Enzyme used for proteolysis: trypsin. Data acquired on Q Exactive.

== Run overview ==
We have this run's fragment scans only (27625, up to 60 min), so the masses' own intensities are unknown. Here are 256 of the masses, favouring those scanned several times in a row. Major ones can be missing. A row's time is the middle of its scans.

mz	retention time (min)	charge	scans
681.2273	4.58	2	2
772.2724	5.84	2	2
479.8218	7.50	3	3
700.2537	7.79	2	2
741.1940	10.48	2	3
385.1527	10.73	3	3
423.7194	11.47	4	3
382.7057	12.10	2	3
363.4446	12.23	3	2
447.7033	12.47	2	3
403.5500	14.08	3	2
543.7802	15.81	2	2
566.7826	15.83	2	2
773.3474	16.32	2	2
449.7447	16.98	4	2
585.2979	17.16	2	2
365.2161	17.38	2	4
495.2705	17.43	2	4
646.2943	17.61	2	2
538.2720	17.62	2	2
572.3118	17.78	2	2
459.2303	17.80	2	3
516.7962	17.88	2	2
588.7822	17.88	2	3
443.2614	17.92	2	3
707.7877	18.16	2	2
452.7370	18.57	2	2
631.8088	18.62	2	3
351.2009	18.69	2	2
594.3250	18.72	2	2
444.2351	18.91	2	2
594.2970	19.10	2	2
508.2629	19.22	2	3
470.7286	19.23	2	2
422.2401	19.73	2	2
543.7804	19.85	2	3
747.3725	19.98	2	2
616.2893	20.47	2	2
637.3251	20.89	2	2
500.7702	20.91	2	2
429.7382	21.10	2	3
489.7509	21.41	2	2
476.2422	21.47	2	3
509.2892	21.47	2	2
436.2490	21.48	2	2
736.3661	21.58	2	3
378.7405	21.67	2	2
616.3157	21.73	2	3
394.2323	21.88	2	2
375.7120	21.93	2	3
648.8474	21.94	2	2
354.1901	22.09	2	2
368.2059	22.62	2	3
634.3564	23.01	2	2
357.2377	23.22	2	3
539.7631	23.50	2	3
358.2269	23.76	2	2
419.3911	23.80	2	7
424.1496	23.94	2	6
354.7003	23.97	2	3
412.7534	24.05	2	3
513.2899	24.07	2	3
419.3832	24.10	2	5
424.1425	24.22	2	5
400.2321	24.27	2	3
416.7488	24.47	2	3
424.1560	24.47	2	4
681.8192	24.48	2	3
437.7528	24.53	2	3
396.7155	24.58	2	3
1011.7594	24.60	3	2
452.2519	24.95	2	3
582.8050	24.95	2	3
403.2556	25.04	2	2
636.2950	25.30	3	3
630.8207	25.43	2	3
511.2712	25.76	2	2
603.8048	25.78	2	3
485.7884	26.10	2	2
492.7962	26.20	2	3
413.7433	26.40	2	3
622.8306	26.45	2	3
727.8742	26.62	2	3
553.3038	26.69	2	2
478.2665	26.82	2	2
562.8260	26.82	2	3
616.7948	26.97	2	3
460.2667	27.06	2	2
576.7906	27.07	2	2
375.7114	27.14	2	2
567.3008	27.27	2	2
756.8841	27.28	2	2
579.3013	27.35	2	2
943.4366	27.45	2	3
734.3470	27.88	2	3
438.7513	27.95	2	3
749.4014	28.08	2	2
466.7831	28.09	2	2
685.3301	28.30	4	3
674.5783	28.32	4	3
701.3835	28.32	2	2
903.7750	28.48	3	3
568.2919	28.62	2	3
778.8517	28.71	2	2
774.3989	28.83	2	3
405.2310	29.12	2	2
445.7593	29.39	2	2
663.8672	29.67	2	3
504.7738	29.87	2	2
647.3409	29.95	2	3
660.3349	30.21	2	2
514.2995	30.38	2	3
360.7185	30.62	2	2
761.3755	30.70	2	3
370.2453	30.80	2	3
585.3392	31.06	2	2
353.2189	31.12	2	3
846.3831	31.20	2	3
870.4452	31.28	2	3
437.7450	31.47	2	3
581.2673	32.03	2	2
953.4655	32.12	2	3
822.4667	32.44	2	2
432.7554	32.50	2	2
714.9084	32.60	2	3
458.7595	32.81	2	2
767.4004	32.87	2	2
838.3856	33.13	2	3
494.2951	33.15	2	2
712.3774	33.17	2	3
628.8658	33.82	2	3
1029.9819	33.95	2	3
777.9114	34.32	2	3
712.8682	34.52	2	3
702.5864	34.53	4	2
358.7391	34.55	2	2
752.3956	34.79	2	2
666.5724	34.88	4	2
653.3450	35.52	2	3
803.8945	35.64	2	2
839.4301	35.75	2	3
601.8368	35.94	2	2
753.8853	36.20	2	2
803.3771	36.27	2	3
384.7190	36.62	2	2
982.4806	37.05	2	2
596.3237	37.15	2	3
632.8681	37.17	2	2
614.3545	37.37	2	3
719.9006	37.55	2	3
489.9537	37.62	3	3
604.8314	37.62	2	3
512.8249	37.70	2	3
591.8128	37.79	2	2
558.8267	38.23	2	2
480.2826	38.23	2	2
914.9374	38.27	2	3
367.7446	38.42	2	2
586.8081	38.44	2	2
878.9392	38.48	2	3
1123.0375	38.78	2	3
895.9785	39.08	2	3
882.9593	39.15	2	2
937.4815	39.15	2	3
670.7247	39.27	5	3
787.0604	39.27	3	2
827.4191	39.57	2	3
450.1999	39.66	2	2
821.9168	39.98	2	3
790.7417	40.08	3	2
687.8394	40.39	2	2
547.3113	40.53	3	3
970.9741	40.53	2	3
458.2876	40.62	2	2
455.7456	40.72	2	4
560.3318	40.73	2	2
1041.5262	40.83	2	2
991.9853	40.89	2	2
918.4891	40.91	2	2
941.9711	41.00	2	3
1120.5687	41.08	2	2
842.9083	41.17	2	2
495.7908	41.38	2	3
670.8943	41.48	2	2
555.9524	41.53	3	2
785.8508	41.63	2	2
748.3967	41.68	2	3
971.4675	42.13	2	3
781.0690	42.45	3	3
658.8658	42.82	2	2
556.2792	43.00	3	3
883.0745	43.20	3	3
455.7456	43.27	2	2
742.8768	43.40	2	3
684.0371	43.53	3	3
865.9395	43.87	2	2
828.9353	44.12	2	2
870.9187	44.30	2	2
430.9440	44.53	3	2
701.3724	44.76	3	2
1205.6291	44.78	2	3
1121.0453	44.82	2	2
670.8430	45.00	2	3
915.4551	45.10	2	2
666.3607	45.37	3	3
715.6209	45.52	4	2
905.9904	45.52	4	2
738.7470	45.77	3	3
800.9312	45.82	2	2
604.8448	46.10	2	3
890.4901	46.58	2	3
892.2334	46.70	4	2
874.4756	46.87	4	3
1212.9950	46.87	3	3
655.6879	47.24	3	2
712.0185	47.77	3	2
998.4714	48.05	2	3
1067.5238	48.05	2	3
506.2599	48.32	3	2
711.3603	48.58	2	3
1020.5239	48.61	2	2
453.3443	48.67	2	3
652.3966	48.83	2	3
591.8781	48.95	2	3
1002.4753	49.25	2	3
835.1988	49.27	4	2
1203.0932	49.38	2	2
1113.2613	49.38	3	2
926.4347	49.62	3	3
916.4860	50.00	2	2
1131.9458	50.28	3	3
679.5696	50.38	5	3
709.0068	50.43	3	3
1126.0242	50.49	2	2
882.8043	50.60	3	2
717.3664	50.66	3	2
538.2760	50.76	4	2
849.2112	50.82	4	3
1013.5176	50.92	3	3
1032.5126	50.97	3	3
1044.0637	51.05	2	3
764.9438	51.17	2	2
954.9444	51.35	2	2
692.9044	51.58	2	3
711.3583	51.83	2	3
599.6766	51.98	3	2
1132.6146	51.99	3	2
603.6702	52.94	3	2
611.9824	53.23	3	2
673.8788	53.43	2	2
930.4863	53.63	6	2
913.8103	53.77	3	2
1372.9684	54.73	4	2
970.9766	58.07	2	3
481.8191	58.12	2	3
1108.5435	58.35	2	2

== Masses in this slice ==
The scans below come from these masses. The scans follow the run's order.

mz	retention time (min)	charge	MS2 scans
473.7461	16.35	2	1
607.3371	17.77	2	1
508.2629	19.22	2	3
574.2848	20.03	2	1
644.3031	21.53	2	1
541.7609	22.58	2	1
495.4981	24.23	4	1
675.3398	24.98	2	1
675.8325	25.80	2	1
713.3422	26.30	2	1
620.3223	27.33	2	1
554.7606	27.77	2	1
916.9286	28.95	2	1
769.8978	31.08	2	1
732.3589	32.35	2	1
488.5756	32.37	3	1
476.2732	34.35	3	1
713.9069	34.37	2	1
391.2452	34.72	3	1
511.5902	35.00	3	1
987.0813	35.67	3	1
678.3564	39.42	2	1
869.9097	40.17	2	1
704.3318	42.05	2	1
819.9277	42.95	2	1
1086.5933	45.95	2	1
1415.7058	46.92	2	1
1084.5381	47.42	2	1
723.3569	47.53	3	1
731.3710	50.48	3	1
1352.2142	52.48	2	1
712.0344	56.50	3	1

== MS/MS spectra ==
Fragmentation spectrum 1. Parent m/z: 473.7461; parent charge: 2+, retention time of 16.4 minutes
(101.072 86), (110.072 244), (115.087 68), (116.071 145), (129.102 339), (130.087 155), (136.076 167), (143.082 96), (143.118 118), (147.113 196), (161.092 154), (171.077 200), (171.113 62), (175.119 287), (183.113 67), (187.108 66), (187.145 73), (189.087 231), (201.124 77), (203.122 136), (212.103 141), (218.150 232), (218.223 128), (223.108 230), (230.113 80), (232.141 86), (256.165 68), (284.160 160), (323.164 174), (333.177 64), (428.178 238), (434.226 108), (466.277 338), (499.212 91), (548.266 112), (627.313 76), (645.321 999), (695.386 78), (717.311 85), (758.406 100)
ID: STIPNTDAK
Chance of being right: 0.99
Marked peaks: 645.321 y_6; 129.102 y_1-18; 428.178 int(PNTD); 218.150 y_2; 189.087 b_2; 171.077 b_2-18; 147.113 y_1; 323.164 y_6^2; 284.160 b_3-18; 130.087 y_1-17; 161.092 a_2; 212.103 int(PN); 548.266 y_5; 434.226 y_4; 758.406 y_7; 499.212 int(PNTDA); 201.124 y_2-17; 627.313 y_6-18; 333.177 y_3

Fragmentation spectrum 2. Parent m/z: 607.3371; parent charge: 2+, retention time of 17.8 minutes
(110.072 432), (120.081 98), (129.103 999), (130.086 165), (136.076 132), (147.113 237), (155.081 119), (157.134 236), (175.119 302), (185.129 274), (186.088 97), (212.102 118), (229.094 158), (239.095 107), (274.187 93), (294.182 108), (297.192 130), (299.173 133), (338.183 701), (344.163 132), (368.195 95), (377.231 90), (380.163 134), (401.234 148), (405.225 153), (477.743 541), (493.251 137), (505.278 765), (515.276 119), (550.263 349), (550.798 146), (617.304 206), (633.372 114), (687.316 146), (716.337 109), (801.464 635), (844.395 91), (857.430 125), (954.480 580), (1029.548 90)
ID: IANNPAKPNFK
Chance of being right: 0.99
Marked peaks: 129.103 y_1-18; 505.278 y_4; 801.464 y_7; 185.129 b_2; 147.113 y_1; 157.134 a_2; 130.086 y_1-17; 401.234 y_7^2; 550.798 y_10^2; 299.173 b_3; 297.192 int(PAK); 515.276 y_9^2; 633.372 y_5; 294.182 y_2; 120.081 F immonium; 1029.548 y_9

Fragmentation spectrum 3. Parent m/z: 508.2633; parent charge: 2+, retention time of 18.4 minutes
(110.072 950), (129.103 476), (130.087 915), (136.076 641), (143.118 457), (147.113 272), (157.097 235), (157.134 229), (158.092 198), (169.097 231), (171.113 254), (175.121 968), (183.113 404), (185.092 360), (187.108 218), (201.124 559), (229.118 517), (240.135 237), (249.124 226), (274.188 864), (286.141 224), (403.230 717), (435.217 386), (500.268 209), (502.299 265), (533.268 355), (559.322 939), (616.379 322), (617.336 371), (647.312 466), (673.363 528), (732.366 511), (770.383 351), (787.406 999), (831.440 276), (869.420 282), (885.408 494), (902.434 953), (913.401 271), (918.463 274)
ID: LDNNGVEVR
Chance of being right: 0.99
Marked peaks: 787.406 y_7; 175.121 y_1; 902.434 y_8; 559.322 y_5; 274.188 y_2; 403.230 y_3; 201.124 a_2; 673.363 y_6; 229.118 b_2; 885.408 y_8-17; 129.103 int(GV-28); 770.383 y_7-17; 502.299 y_4; 157.097 int(GV); 286.141 int(GVE); 158.092 y_1-17

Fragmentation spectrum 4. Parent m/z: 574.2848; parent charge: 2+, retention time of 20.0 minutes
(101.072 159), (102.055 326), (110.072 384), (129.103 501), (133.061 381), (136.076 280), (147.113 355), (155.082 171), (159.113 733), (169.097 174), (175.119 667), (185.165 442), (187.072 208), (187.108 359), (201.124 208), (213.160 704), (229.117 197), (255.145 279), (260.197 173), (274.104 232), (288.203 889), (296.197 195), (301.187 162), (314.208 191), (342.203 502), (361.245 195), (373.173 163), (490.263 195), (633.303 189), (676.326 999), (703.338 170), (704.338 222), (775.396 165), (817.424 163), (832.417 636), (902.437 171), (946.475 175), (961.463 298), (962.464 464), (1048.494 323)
ID: VSEGVGESDIR
Chance of being right: 0.99
Marked peaks: 676.326 y_6; 288.203 y_2; 159.113 a_2; 175.119 y_1; 832.417 y_8; 187.108 b_2; 102.055 E immonium; 1048.494 y_10; 961.463 y_9; 274.104 int(SEG); 187.072 int(EG); 201.124 int(DI-28); 229.117 int(DI); 490.263 y_4; 169.097 b_2-18; 775.396 y_7; 373.173 b_4

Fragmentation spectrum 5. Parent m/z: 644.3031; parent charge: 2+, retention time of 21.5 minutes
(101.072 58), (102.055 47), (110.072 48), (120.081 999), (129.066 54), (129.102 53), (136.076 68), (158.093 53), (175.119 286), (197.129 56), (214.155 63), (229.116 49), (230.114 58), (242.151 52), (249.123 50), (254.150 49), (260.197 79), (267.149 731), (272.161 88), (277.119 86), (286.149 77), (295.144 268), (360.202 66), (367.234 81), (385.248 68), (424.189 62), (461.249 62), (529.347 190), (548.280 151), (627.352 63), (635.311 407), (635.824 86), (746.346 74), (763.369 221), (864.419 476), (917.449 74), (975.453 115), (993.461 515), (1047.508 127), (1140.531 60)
ID: FFETQSSTGQR
Chance of being right: 0.99
Marked peaks: 120.081 F immonium; 267.149 a_2; 993.461 y_9; 864.419 y_8; 635.311 y_6; 175.119 y_1; 295.144 b_2; 763.369 y_7; 548.280 y_5; 975.453 y_9-18; 277.119 int(FE); 286.149 y_2-17; 746.346 y_7-17; 360.202 y_3; 461.249 y_4; 424.189 b_3; 1140.531 y_10; 230.114 int(TQ); 101.072 Q immonium; 158.093 y_1-17; 249.123 int(FE-28); 102.055 E immonium

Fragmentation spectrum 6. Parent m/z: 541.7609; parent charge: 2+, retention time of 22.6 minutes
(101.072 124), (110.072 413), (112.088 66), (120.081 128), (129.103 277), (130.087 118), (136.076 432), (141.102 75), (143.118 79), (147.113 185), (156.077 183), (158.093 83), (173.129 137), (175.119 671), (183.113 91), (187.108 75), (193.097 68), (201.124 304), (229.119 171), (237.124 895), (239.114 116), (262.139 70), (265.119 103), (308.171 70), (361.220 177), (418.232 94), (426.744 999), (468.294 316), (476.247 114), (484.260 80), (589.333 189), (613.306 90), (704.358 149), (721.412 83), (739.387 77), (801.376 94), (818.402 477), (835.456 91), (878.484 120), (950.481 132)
ID: TYNDLDSVR
Chance of being right: 0.99
Marked peaks: 237.124 a_2; 175.119 y_1; 818.402 y_7; 136.076 Y immonium; 201.124 int(DL-28); 589.333 y_5; 361.220 y_3; 229.119 int(DL); 704.358 y_6; 476.247 y_4; 265.119 b_2; 801.376 y_7-17; 158.093 y_1-17; 187.108 int(SV); 112.088 R-17 immonium

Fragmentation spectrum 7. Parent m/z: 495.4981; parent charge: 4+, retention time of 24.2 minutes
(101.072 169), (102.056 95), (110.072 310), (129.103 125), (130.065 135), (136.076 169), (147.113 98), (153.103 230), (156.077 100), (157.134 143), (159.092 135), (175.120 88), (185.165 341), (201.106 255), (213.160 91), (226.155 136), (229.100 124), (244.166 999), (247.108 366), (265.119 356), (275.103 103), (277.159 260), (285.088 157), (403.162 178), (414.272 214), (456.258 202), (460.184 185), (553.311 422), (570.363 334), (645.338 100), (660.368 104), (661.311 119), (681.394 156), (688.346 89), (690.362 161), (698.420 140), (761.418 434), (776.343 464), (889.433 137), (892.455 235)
ID: IAEDGNPHDLINHPPSPR
Chance of being right: 0.60
Competing matches: none of these, probability 0.40
Marked peaks: 553.311 y_5; 110.072 H immonium; 277.159 y_5^2; 456.258 y_4; 157.134 a_2; 102.056 E immonium; 175.120 y_1

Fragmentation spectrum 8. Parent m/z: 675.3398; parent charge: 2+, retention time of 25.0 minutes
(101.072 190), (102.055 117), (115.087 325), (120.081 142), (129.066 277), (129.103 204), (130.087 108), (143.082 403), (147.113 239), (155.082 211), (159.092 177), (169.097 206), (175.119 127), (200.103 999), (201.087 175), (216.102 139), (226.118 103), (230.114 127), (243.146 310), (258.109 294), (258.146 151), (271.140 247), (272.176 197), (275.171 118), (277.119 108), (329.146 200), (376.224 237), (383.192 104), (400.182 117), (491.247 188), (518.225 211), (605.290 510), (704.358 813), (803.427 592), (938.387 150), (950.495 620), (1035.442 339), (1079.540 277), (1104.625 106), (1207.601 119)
ID: AAGAEFVVNDTQK
Chance of being right: 0.99
Marked peaks: 200.103 b_3; 704.358 y_6; 950.495 y_8; 803.427 y_7; 605.290 y_5; 143.082 b_2; 115.087 a_2; 243.146 a_4; 258.109 int(GAE); 129.066 int(AG); 1079.540 y_9; 271.140 b_4; 147.113 y_1; 376.224 y_3; 129.103 y_1-18; 329.146 int(VND); 101.072 Q immonium; 491.247 y_4; 201.087 int(AE); 258.146 y_2-17; 120.081 F immonium; 230.114 int(TQ); 1207.601 y_11; 275.171 y_2; 400.182 b_5; 102.055 E immonium; 130.087 y_1-17; 277.119 int(EF)

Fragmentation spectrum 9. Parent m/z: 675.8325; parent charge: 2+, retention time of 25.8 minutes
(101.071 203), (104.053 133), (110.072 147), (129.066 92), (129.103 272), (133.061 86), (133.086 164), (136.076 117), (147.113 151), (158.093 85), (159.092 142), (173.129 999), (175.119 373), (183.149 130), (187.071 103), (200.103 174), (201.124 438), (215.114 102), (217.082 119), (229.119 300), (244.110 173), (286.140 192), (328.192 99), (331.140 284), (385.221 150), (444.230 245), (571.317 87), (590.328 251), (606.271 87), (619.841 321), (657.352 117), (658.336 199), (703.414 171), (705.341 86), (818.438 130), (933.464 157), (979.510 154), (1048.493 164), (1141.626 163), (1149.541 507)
Against scan 8, the neutral mass is about 0.99 Da heavier. The peaks in common include scan 8's b_3 and y_1. Moved by the same mass: scan 8's y_5 to 606.271, y_6 to 705.341.
ID: AAGAEFVVN[Deamidated]DTQK
Chance of being right: 0.65
Competing matches: AAGAEFVVNDTQ[Deamidated]K, probability 0.05; none of these, probability 0.30
Marked peaks (first sequence): 129.103 y_1-18; 101.071 Q immonium; 200.103 b_3; 933.464 y_8-18; 147.113 y_1; 606.271 y_5; 705.341 y_6

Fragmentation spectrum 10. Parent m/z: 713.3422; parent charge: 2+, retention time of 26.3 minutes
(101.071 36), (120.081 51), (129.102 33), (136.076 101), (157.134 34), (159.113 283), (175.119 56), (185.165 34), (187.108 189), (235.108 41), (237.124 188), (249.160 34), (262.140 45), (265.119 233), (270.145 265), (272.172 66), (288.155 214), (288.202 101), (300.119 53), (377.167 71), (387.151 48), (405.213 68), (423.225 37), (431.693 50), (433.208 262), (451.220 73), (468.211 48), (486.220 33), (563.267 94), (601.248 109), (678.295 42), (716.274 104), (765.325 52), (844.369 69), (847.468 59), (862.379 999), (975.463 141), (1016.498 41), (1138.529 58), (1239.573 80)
ID: SVTYIPSDSVDDK
Chance of being right: 0.99
Marked peaks: 862.379 y_8; 159.113 a_2; 270.145 b_3-18; 433.208 b_4-18; 265.119 int(TY); 288.155 b_3; 187.108 b_2; 237.124 int(TY-28); 975.463 y_9; 601.248 int(PSDSVD); 136.076 Y immonium; 563.267 y_5; 1239.573 y_11; 451.220 b_4; 377.167 y_3; 844.369 y_8-18; 1138.529 y_10; 300.119 int(PSD); 765.325 y_7; 431.693 y_8^2; 387.151 int(PSDS); 262.140 y_2; 678.295 y_6; 423.225 a_4; 486.220 int(PSDSV); 129.102 y_1-18

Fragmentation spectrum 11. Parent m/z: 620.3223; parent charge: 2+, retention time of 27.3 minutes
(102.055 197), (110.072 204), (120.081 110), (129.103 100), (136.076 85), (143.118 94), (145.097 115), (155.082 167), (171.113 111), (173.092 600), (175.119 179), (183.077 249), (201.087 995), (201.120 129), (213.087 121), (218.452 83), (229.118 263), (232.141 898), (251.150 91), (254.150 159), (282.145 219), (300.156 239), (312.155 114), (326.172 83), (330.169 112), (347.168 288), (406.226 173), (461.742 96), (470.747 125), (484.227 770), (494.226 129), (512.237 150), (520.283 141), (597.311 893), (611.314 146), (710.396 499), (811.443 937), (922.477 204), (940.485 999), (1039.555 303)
ID: EAVETLLHDGR
Chance of being right: 0.99
Marked peaks: 940.485 y_8; 201.087 b_2; 811.443 y_7; 232.141 y_2; 597.311 y_5; 484.227 y_4; 173.092 a_2; 710.396 y_6; 1039.555 y_9; 347.168 y_3; 229.118 int(VE); 183.077 b_2-18; 300.156 b_3; 282.145 b_3-18; 110.072 H immonium; 922.477 y_8-18; 102.055 a_1; 175.119 y_1; 406.226 y_7^2; 512.237 b_5-18; 611.314 precursor-18^2; 520.283 y_9^2; 470.747 y_8^2; 312.155 int(VET-18); 330.169 int(VET); 171.113 int(AV); 461.742 y_8-18^2; 143.118 int(AV-28); 251.150 int(LH)

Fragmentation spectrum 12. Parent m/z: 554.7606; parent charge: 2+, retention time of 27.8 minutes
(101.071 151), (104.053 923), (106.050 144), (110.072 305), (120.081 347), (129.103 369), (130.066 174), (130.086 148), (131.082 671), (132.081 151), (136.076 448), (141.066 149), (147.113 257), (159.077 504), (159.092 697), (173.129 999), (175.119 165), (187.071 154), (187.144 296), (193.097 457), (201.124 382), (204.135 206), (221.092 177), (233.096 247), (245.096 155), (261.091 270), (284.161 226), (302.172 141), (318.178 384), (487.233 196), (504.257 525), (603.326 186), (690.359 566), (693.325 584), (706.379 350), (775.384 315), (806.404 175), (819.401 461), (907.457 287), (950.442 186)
ID: ADSEPFSIDK
Chance of being right: 0.90
Marked peaks: 159.077 a_2; 129.103 y_1-18; 706.379 y_6; 120.081 F immonium; 147.113 y_1; 187.071 b_2; 130.086 y_1-17

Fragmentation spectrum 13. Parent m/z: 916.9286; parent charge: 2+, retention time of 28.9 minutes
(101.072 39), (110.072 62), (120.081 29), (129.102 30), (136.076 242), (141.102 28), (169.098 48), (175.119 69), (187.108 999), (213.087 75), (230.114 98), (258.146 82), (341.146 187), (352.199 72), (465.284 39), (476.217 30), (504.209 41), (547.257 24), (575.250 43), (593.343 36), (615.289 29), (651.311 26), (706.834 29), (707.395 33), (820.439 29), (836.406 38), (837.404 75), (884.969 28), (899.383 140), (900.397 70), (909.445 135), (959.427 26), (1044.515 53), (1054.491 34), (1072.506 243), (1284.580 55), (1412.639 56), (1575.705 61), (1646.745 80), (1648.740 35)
ID: ITHLGANSDYPDQYAPA
Chance of being right: 0.99
Marked peaks: 187.108 y_2; 1072.506 b_10; 136.076 Y immonium; 341.146 int(PDQ); 909.445 b_9; 258.146 y_3; 1646.745 b_15; 213.087 int(PD); 352.199 b_3; 110.072 H immonium; 1575.705 b_14; 1412.639 b_13; 1284.580 b_12; 1044.515 a_10; 169.098 y_2-18; 575.250 int(PDQYA); 504.209 int(YPDQ); 465.284 b_4; 101.072 Q immonium; 593.343 b_6; 1054.491 b_10-18; 707.395 b_7; 706.834 b_13^2

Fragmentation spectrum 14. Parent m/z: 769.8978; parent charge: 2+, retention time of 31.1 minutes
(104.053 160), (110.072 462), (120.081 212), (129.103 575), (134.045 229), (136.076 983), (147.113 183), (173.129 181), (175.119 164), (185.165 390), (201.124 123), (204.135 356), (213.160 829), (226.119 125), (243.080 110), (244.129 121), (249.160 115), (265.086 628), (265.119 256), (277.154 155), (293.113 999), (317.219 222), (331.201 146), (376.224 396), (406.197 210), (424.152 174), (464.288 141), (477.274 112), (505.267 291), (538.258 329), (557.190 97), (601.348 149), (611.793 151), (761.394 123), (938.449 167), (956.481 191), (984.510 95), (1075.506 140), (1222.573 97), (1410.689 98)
ID: KDSTTELYHFIGK
Chance of being right: 0.99
Marked peaks: 136.076 Y immonium; 129.103 y_1-18; 110.072 H immonium; 204.135 y_2; 538.258 b_9^2; 317.219 y_3; 120.081 F immonium; 406.197 int(ELY); 147.113 y_1; 938.449 b_8; 611.793 b_10^2; 601.348 y_5; 464.288 y_4; 1075.506 b_9; 226.119 b_2-18; 244.129 b_2; 1410.689 y_12; 1222.573 b_10

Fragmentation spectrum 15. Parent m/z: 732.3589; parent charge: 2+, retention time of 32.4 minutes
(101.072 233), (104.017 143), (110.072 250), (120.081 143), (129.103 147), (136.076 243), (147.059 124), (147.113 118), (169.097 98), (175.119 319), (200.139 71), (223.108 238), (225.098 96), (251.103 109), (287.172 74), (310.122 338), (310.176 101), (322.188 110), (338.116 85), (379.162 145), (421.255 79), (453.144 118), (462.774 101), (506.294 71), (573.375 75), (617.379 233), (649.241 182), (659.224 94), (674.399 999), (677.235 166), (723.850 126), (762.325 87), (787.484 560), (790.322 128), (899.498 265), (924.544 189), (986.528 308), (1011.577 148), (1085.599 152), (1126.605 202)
ID: C[Propionamide]YDSHLGPVVFR
Chance of being right: 0.99
Marked peaks: 674.399 y_6; 787.484 y_7; 310.122 a_2; 175.119 y_1; 110.072 H immonium; 136.076 Y immonium; 617.379 y_5; 1126.605 y_10; 924.544 y_8; 649.241 a_5; 677.235 b_5; 1011.577 y_9; 120.081 F immonium; 790.322 b_6; 723.850 precursor-17^2; 147.059 a_1; 453.144 b_3; 322.188 y_2; 462.774 y_8^2; 225.098 int(SH); 659.224 b_5-18; 762.325 a_6; 338.116 b_2; 421.255 y_3; 506.294 y_9^2

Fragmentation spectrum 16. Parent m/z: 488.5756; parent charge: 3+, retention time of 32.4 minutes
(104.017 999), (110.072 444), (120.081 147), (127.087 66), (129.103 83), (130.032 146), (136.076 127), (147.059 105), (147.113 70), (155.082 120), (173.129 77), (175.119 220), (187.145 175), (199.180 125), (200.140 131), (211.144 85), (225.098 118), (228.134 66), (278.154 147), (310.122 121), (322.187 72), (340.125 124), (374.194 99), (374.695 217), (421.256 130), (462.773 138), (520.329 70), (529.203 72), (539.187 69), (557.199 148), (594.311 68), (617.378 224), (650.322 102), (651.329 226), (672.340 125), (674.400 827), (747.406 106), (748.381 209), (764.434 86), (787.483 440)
Same neutral mass as scan 15, in a different charge state and at about the same time. Recurring here: that scan's y_1, y_2, y_3, y_5, y_6, y_7 and y_8^2.
ID: C[Propionamide]YDSHLGPVVFR
Chance of being right: 0.99
Marked peaks: 674.400 y_6; 110.072 H immonium; 787.483 y_7; 617.378 y_5; 175.119 y_1; 120.081 F immonium; 462.773 y_8^2; 421.256 y_3; 136.076 Y immonium; 340.125 int(DSH); 310.122 a_2; 155.082 int(GP); 225.098 int(SH); 147.059 a_1; 322.187 y_2; 520.329 y_4; 127.087 int(GP-28)

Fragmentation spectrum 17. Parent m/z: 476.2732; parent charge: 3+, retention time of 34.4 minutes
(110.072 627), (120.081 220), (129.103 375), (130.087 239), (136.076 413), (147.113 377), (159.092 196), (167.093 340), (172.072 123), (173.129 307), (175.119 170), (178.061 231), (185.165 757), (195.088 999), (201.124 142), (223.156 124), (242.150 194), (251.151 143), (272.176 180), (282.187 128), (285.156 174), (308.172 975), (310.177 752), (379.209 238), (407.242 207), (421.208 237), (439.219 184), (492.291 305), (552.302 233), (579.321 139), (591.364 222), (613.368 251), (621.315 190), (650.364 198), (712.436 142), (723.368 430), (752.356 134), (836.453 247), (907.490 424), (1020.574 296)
ID: VIGHLALGNLEYK
Chance of being right: 0.99
Marked peaks: 195.088 int(GH); 308.172 int(IGH); 185.165 a_2; 310.177 y_2; 110.072 H immonium; 723.368 y_6; 907.490 y_8; 136.076 Y immonium; 147.113 y_1; 129.103 y_1-18; 167.093 int(GH-28); 1020.574 y_9; 836.453 y_7; 130.087 y_1-17; 379.209 int(GHLA); 421.208 y_3-18; 552.302 y_4; 591.364 b_6; 407.242 b_4; 242.150 int(ALG); 439.219 y_3; 285.156 int(LGN); 251.151 int(HL); 579.321 y_10^2; 223.156 int(HL-28); 172.072 int(GN)

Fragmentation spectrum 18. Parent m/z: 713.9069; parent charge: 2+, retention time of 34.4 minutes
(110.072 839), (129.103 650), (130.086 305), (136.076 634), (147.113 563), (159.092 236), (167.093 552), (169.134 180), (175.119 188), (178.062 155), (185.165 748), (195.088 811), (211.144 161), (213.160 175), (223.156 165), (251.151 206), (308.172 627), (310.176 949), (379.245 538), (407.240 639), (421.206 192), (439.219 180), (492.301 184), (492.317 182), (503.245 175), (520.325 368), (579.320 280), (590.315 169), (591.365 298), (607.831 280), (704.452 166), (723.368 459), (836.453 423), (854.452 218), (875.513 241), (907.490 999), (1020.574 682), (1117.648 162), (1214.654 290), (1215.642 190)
Same neutral mass as scan 17, in a different charge state and at about the same time. Recurring here: that scan's y_1, y_2, y_3, y_6, y_7, y_8, y_9 and y_10^2.
ID: VIGHLALGNLEYK
Chance of being right: 0.99
Marked peaks: 907.490 y_8; 310.176 y_2; 110.072 H immonium; 195.088 int(GH); 185.165 a_2; 1020.574 y_9; 129.103 y_1-18; 407.240 b_4; 136.076 Y immonium; 308.172 int(IGH); 147.113 y_1; 167.093 int(GH-28); 379.245 a_4; 723.368 y_6; 836.453 y_7; 520.325 b_5; 130.086 y_1-17; 591.365 b_6; 1214.654 y_11; 607.831 y_11^2; 579.320 y_10^2; 875.513 b_9; 251.151 int(HL); 421.206 y_3-18; 439.219 y_3; 213.160 b_2; 704.452 b_7; 223.156 int(HL-28); 1117.648 b_11

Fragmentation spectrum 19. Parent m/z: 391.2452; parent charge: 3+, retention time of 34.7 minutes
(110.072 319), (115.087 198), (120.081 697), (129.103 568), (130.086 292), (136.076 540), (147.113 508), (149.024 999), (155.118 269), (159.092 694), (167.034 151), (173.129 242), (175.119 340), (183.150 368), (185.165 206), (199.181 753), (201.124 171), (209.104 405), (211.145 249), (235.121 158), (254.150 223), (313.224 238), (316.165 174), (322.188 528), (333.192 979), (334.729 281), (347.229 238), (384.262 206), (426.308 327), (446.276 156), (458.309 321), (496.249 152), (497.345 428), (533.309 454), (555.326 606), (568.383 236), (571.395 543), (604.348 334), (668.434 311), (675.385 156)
ID: KLAIAAASIWK
Chance of being right: 0.99
Marked peaks: 333.192 y_2; 159.092 W immonium; 129.103 y_1-18; 147.113 y_1; 533.309 y_4; 497.345 b_5; 604.348 y_5; 426.308 b_4; 130.086 y_1-17; 313.224 b_3; 568.383 b_6; 316.165 y_2-17; 675.385 y_6; 446.276 y_3

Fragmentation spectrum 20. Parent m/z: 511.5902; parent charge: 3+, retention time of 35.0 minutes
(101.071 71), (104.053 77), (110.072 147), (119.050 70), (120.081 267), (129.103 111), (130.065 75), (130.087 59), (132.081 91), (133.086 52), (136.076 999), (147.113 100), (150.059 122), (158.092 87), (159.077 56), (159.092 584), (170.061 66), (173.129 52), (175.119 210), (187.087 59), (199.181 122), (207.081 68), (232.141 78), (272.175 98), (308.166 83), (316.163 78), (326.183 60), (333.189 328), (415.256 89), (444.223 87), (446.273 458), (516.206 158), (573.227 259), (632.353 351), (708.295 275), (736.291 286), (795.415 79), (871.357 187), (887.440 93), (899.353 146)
ID: HEHIQLEPSALAGM
Chance of being right: 0.30
Competing matches: HEHLQLEPSALAGM, probability 0.30; none of these, probability 0.40
Marked peaks (first sequence): 110.072 H immonium; 150.059 y_1; 887.440 b_7; 444.223 b_7^2; 104.053 M immonium; 101.071 Q immonium; 207.081 y_2

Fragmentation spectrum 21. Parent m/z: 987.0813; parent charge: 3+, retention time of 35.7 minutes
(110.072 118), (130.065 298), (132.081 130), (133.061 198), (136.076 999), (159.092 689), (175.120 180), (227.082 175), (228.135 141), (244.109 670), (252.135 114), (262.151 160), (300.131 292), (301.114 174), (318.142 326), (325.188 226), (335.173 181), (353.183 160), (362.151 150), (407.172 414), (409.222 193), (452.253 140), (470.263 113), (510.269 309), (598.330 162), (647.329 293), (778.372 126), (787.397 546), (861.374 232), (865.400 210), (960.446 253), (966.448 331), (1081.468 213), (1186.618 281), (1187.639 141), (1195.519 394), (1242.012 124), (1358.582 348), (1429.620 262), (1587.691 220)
ID: WGYATGDDTGYNAGTAYNDTSMHTFSR
Chance of being right: 0.99
Marked peaks: 136.076 Y immonium; 159.092 W immonium; 244.109 b_2; 407.172 b_3; 1195.519 y_10; 1358.582 y_11; 966.448 y_8; 510.269 y_4; 647.329 y_5; 1429.620 y_12; 1587.691 y_14; 1081.468 y_9; 865.400 y_7; 409.222 y_3; 175.120 y_1; 262.151 y_2; 778.372 y_6; 110.072 H immonium

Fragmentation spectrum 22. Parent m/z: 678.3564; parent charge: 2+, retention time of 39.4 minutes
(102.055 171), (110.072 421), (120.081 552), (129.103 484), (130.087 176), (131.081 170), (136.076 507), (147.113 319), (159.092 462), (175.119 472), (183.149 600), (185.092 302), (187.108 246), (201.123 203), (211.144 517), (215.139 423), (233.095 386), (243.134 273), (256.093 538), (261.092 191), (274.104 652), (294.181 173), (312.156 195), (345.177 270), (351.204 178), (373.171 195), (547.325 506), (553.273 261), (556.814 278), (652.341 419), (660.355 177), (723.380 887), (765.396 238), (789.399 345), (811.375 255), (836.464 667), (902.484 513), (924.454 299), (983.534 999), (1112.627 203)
ID: ASDVFLAVQSYR
Chance of being right: 0.90
Marked peaks: 983.534 y_8; 723.380 y_6; 836.464 y_7; 274.104 b_3; 120.081 F immonium; 256.093 b_3-18; 136.076 Y immonium; 175.119 y_1; 652.341 y_5; 345.177 a_4; 553.273 y_4; 373.171 b_4; 131.081 a_2
Likely also present: LEPLIEEEIAAK/2 at m/z 677.88, with 147.113 y_1; 243.134 b_2; 660.355 y_6; 789.399 y_7; 902.484 y_8; 1112.627 y_10

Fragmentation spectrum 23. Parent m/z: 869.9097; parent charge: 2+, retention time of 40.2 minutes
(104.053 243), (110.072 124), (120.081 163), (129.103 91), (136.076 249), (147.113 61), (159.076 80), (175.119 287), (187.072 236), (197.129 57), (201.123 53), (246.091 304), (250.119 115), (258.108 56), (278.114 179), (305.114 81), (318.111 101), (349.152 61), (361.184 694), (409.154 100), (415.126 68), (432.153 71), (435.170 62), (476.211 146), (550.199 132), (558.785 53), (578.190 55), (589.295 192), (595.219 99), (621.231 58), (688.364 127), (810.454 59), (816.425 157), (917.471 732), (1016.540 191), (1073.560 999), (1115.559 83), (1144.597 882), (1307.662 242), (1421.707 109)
ID: GEMNYAGVTQVLDGER
Chance of being right: 0.99
Marked peaks: 1073.560 y_10; 1144.597 y_11; 917.471 y_8; 361.184 y_3; 246.091 int(MN); 175.119 y_1; 136.076 Y immonium; 104.053 M immonium; 1307.662 y_12; 187.072 b_2; 589.295 y_5; 1016.540 y_9; 278.114 int(NY); 816.425 y_7; 476.211 y_4; 688.364 y_6; 250.119 int(NY-28); 1421.707 y_13; 318.111 b_3; 409.154 int(MNY); 595.219 b_5; 159.076 a_2; 432.153 b_4; 415.126 b_4-17; 349.152 int(NYA); 578.190 b_5-17; 201.123 int(VT)

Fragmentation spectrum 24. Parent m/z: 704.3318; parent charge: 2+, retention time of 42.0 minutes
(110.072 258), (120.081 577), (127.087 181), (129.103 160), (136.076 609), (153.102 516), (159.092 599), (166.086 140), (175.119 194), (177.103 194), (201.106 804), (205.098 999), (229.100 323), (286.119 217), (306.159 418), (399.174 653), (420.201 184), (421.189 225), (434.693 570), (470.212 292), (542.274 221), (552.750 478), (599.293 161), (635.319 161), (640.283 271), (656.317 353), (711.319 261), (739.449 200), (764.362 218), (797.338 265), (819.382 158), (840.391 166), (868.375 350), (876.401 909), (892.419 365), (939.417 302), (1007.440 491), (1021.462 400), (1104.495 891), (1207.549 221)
ID: unassigned
Seems to contain ions of: AMWEQELTDMR/2 at m/z 705.32, with 175.119 y_1; 306.159 y_2; 421.189 y_3; 635.319 y_5; 764.362 y_6; 892.419 y_7; 1021.462 y_8; 1207.549 y_9

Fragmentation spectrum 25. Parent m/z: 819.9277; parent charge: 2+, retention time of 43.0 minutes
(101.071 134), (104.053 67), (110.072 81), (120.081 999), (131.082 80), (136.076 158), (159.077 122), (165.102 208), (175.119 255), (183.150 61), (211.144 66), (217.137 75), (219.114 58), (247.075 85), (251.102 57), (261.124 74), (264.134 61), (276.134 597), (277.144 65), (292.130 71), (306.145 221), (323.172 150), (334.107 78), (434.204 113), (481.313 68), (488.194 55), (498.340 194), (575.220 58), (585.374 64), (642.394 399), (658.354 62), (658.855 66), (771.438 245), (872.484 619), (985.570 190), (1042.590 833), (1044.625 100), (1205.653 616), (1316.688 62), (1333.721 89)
ID: SAFQYGLTEGSPLLR
Chance of being right: 0.99
Marked peaks: 120.081 F immonium; 1042.590 y_10; 872.484 y_8; 1205.653 y_11; 276.134 int(FQ); 642.394 y_6; 175.119 y_1; 771.438 y_7; 306.145 b_3; 498.340 y_4; 985.570 y_9; 136.076 Y immonium; 101.071 Q immonium; 159.077 b_2; 434.204 b_4; 1333.721 y_12; 131.082 a_2; 292.130 int(QY); 481.313 y_4-17; 658.855 y_12-18^2 13C; 211.144 int(PL); 585.374 y_5; 658.354 y_12-18^2; 1316.688 y_12-17; 264.134 int(QY-28); 183.150 int(PL-28); 219.114 int(AF)

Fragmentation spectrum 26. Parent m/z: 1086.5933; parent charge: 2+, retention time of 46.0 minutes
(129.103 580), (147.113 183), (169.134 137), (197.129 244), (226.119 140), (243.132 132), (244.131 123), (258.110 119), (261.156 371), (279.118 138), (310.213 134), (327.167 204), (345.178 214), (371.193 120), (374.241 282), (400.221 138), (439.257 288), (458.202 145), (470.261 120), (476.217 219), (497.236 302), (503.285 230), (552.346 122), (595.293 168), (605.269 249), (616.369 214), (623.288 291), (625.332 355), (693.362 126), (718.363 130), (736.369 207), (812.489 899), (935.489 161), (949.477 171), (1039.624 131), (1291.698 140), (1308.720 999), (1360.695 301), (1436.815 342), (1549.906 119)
ID: GSSLMFIKPGDQVPVLELNK
Chance of being right: 0.99
Marked peaks: 1308.720 y_12; 812.489 y_7; 129.103 y_1-18; 261.156 y_2; 1436.815 y_13; 497.236 int(PGDQV); 1360.695 b_13; 623.288 b_6; 439.257 int(PVLE); 374.241 y_3; 197.129 int(VP); 503.285 y_4; 476.217 b_5; 345.178 b_4; 616.369 y_5; 736.369 b_7; 327.167 b_4-18; 147.113 y_1; 595.293 a_6; 1291.698 y_12-17; 279.118 int(MF); 169.134 int(VP-28); 310.213 int(PVL); 1039.624 y_9; 718.363 b_7-18; 244.131 y_2-17; 470.261 int(LELN); 1549.906 y_14

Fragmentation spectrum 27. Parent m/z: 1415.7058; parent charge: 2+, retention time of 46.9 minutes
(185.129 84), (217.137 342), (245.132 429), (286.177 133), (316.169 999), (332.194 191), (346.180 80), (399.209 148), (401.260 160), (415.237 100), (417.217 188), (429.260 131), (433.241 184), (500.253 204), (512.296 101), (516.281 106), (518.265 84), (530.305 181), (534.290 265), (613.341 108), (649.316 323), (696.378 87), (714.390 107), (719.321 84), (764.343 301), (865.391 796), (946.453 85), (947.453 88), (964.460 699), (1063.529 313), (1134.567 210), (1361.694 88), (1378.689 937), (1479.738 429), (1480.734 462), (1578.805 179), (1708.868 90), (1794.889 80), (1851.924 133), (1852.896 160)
ID: MIAITTTSGTGSEVTPFAVVTDDTTGQK with an M+2 precursor
Chance of being right: 0.98
Marked peaks: 316.169 b_3; 1378.689 y_13; 865.391 y_8; 964.460 y_9; 1480.734 y_14 13C; 245.132 b_2; 1479.738 y_14; 217.137 a_2; 649.316 y_6; 1063.529 y_10; 764.343 y_7; 534.290 y_5; 1134.567 y_11; 332.194 y_3; 417.217 int(TPFA); 433.241 y_4; 530.305 b_5; 1578.805 y_15; 286.177 int(AIT); 613.341 b_6-18; 714.390 b_7-18; 516.281 y_5-18; 512.296 b_5-18; 415.237 int(PFAV); 947.453 y_9-18 13C; 946.453 y_9-18; 185.129 int(IA); 346.180 int(TPF); 1794.889 y_17

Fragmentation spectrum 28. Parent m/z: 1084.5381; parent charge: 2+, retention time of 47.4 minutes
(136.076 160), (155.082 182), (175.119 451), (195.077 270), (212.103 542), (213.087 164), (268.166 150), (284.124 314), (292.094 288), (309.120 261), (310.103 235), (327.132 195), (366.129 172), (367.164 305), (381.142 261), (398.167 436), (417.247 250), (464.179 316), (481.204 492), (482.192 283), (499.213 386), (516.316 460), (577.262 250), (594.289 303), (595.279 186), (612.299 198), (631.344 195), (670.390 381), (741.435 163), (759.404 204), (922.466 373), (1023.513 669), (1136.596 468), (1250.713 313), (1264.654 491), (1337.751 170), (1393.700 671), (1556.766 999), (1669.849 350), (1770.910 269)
ID: NPDATLYEQLTYQDVLER
Chance of being right: 0.90
Marked peaks: 1556.766 y_12; 1393.700 y_11; 1023.513 y_8; 212.103 b_2; 481.204 b_5-18; 1264.654 y_10; 1136.596 y_9; 516.316 y_4; 175.119 y_1; 398.167 b_4; 499.213 b_5; 922.466 y_7; 1669.849 y_13; 284.124 int(PDA); 594.289 b_6-18; 482.192 b_5-17; 195.077 b_2-17; 1770.910 y_14; 309.120 b_3-18; 381.142 b_4-17; 417.247 y_3; 310.103 b_3-17; 759.404 y_6; 612.299 b_6; 631.344 y_5; 327.132 b_3; 595.279 b_6-17; 213.087 int(PD); 136.076 Y immonium

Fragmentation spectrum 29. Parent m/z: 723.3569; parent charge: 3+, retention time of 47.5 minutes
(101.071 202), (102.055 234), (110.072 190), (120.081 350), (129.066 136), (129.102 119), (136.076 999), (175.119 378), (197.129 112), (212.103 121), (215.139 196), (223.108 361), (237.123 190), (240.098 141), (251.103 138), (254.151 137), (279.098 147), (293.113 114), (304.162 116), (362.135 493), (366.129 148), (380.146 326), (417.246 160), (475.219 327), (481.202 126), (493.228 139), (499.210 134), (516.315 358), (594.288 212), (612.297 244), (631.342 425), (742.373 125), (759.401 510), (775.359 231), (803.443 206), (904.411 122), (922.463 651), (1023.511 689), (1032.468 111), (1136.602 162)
The same neutral mass as scan 28, at another charge and at about the same time. Shared peaks include that scan's y_1, y_3, y_4, y_5, y_6, y_7, y_8 and y_9.
ID: NPDATLYEQLTYQDVLER
Chance of being right: 0.99
Marked peaks: 136.076 Y immonium; 1023.511 y_8; 922.463 y_7; 759.401 y_6; 631.342 y_5; 175.119 y_1; 516.315 y_4; 612.297 b_6; 102.055 E immonium; 775.359 b_7; 594.288 b_6-18; 101.071 Q immonium; 215.139 int(TL); 1136.602 y_9; 417.246 y_3; 499.210 b_5; 481.202 b_5-18; 742.373 y_6-17; 904.411 b_8; 212.103 b_2; 304.162 y_2; 293.113 int(YE); 197.129 int(TL-18); 1032.468 b_9

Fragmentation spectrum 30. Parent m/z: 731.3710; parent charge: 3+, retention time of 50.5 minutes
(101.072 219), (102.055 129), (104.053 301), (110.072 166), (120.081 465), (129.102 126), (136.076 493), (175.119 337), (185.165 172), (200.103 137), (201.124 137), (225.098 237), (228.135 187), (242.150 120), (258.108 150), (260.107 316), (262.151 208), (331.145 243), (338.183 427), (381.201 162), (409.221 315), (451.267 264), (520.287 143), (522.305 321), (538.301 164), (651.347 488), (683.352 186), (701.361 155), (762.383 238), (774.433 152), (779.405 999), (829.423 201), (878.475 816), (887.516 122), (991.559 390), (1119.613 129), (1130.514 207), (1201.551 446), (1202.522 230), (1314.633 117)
ID: SHLISYQEDGALVQELFSR
Chance of being right: 0.75
Competing matches: SHLLSYQEDGALVQELFSR, probability 0.25
Marked peaks (first sequence): 779.405 y_6; 878.475 y_7; 136.076 Y immonium; 651.347 y_5; 120.081 F immonium; 1201.551 b_11; 338.183 b_3; 991.559 y_8; 175.119 y_1; 522.305 y_4; 409.221 y_3; 451.267 b_4; 762.383 y_6-17; 225.098 b_2; 101.072 Q immonium; 262.151 y_2; 1130.514 b_10; 829.423 b_7; 228.135 int(VQ); 683.352 b_6-18; 110.072 H immonium; 538.301 b_5; 381.201 y_6-18^2; 701.361 b_6; 258.108 int(QE); 520.287 b_5-18; 201.124 int(IS); 102.055 E immonium; 1119.613 y_10; 242.150 int(GAL); 1314.633 b_12

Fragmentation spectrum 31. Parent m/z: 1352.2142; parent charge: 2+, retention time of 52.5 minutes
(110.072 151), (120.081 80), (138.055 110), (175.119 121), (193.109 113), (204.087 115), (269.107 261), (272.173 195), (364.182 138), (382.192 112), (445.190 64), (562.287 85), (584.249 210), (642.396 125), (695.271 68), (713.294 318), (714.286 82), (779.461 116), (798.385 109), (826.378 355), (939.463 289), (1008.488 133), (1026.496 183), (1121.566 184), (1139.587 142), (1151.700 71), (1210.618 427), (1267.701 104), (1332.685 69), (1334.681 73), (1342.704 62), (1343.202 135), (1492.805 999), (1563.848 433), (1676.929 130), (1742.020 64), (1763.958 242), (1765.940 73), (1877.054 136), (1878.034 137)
ID: HMLSDEILSLAPQGGFNLHGSLLPR with an M+1 precursor
Chance of being right: 0.90
Marked peaks: 1492.805 y_14; 1563.848 y_15; 1210.618 b_11; 826.378 b_7; 713.294 b_6; 939.463 b_8; 269.107 b_2; 1763.958 y_17; 584.249 b_5; 272.173 y_2; 1121.566 b_10-18; 1026.496 b_9; 110.072 H immonium; 1139.587 b_10; 364.182 b_3-18; 1877.054 y_18; 1343.202 precursor-17^2; 1008.488 b_9-18; 1676.929 y_16; 642.396 y_6; 175.119 y_1; 779.461 y_7; 382.192 b_3; 798.385 a_7; 1267.701 y_12; 120.081 F immonium; 1342.704 precursor-18^2

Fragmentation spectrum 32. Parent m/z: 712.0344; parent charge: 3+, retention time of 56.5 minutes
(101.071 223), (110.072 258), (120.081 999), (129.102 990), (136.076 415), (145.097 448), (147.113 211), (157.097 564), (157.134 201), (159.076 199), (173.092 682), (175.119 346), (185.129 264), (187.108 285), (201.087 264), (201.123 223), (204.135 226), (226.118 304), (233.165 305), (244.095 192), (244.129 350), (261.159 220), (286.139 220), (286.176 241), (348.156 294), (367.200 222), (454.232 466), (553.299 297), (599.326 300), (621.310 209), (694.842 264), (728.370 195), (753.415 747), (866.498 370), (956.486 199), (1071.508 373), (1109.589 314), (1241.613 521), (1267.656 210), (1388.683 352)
ID: no confident match

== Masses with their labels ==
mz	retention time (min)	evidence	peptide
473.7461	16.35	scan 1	STIPNTDAK
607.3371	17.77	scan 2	IANNPAKPNFK
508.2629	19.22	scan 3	LDNNGVEVR
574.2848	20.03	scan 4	VSEGVGESDIR
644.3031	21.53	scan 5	FFETQSSTGQR
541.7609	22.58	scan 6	TYNDLDSVR
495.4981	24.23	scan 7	IAEDGNPHDLINHPPSPR (uncertain)
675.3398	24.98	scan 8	AAGAEFVVNDTQK
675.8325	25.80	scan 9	AAGAEFVVN[Deamidated]DTQK (uncertain)
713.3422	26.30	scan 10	SVTYIPSDSVDDK
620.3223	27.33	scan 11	EAVETLLHDGR
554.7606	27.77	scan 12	ADSEPFSIDK
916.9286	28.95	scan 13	ITHLGANSDYPDQYAPA
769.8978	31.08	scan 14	KDSTTELYHFIGK
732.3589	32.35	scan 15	C[Propionamide]YDSHLGPVVFR
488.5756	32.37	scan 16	C[Propionamide]YDSHLGPVVFR
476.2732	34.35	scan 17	VIGHLALGNLEYK
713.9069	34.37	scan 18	VIGHLALGNLEYK
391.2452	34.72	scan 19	KLAIAAASIWK
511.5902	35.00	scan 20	HEHIQLEPSALAGM (only a guess)
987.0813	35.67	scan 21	WGYATGDDTGYNAGTAYNDTSMHTFSR
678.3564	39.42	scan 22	ASDVFLAVQSYR
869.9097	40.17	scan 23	GEMNYAGVTQVLDGER
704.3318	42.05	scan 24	not assigned
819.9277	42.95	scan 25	SAFQYGLTEGSPLLR
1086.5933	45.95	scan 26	GSSLMFIKPGDQVPVLELNK
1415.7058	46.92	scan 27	MIAITTTSGTGSEVTPFAVVTDDTTGQK with an M+2 precursor
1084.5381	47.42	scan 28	NPDATLYEQLTYQDVLER
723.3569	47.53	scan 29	NPDATLYEQLTYQDVLER
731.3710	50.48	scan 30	SHLISYQEDGALVQELFSR (I or L uncertain)
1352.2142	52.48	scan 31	HMLSDEILSLAPQGGFNLHGSLLPR with an M+1 precursor
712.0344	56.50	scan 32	not assigned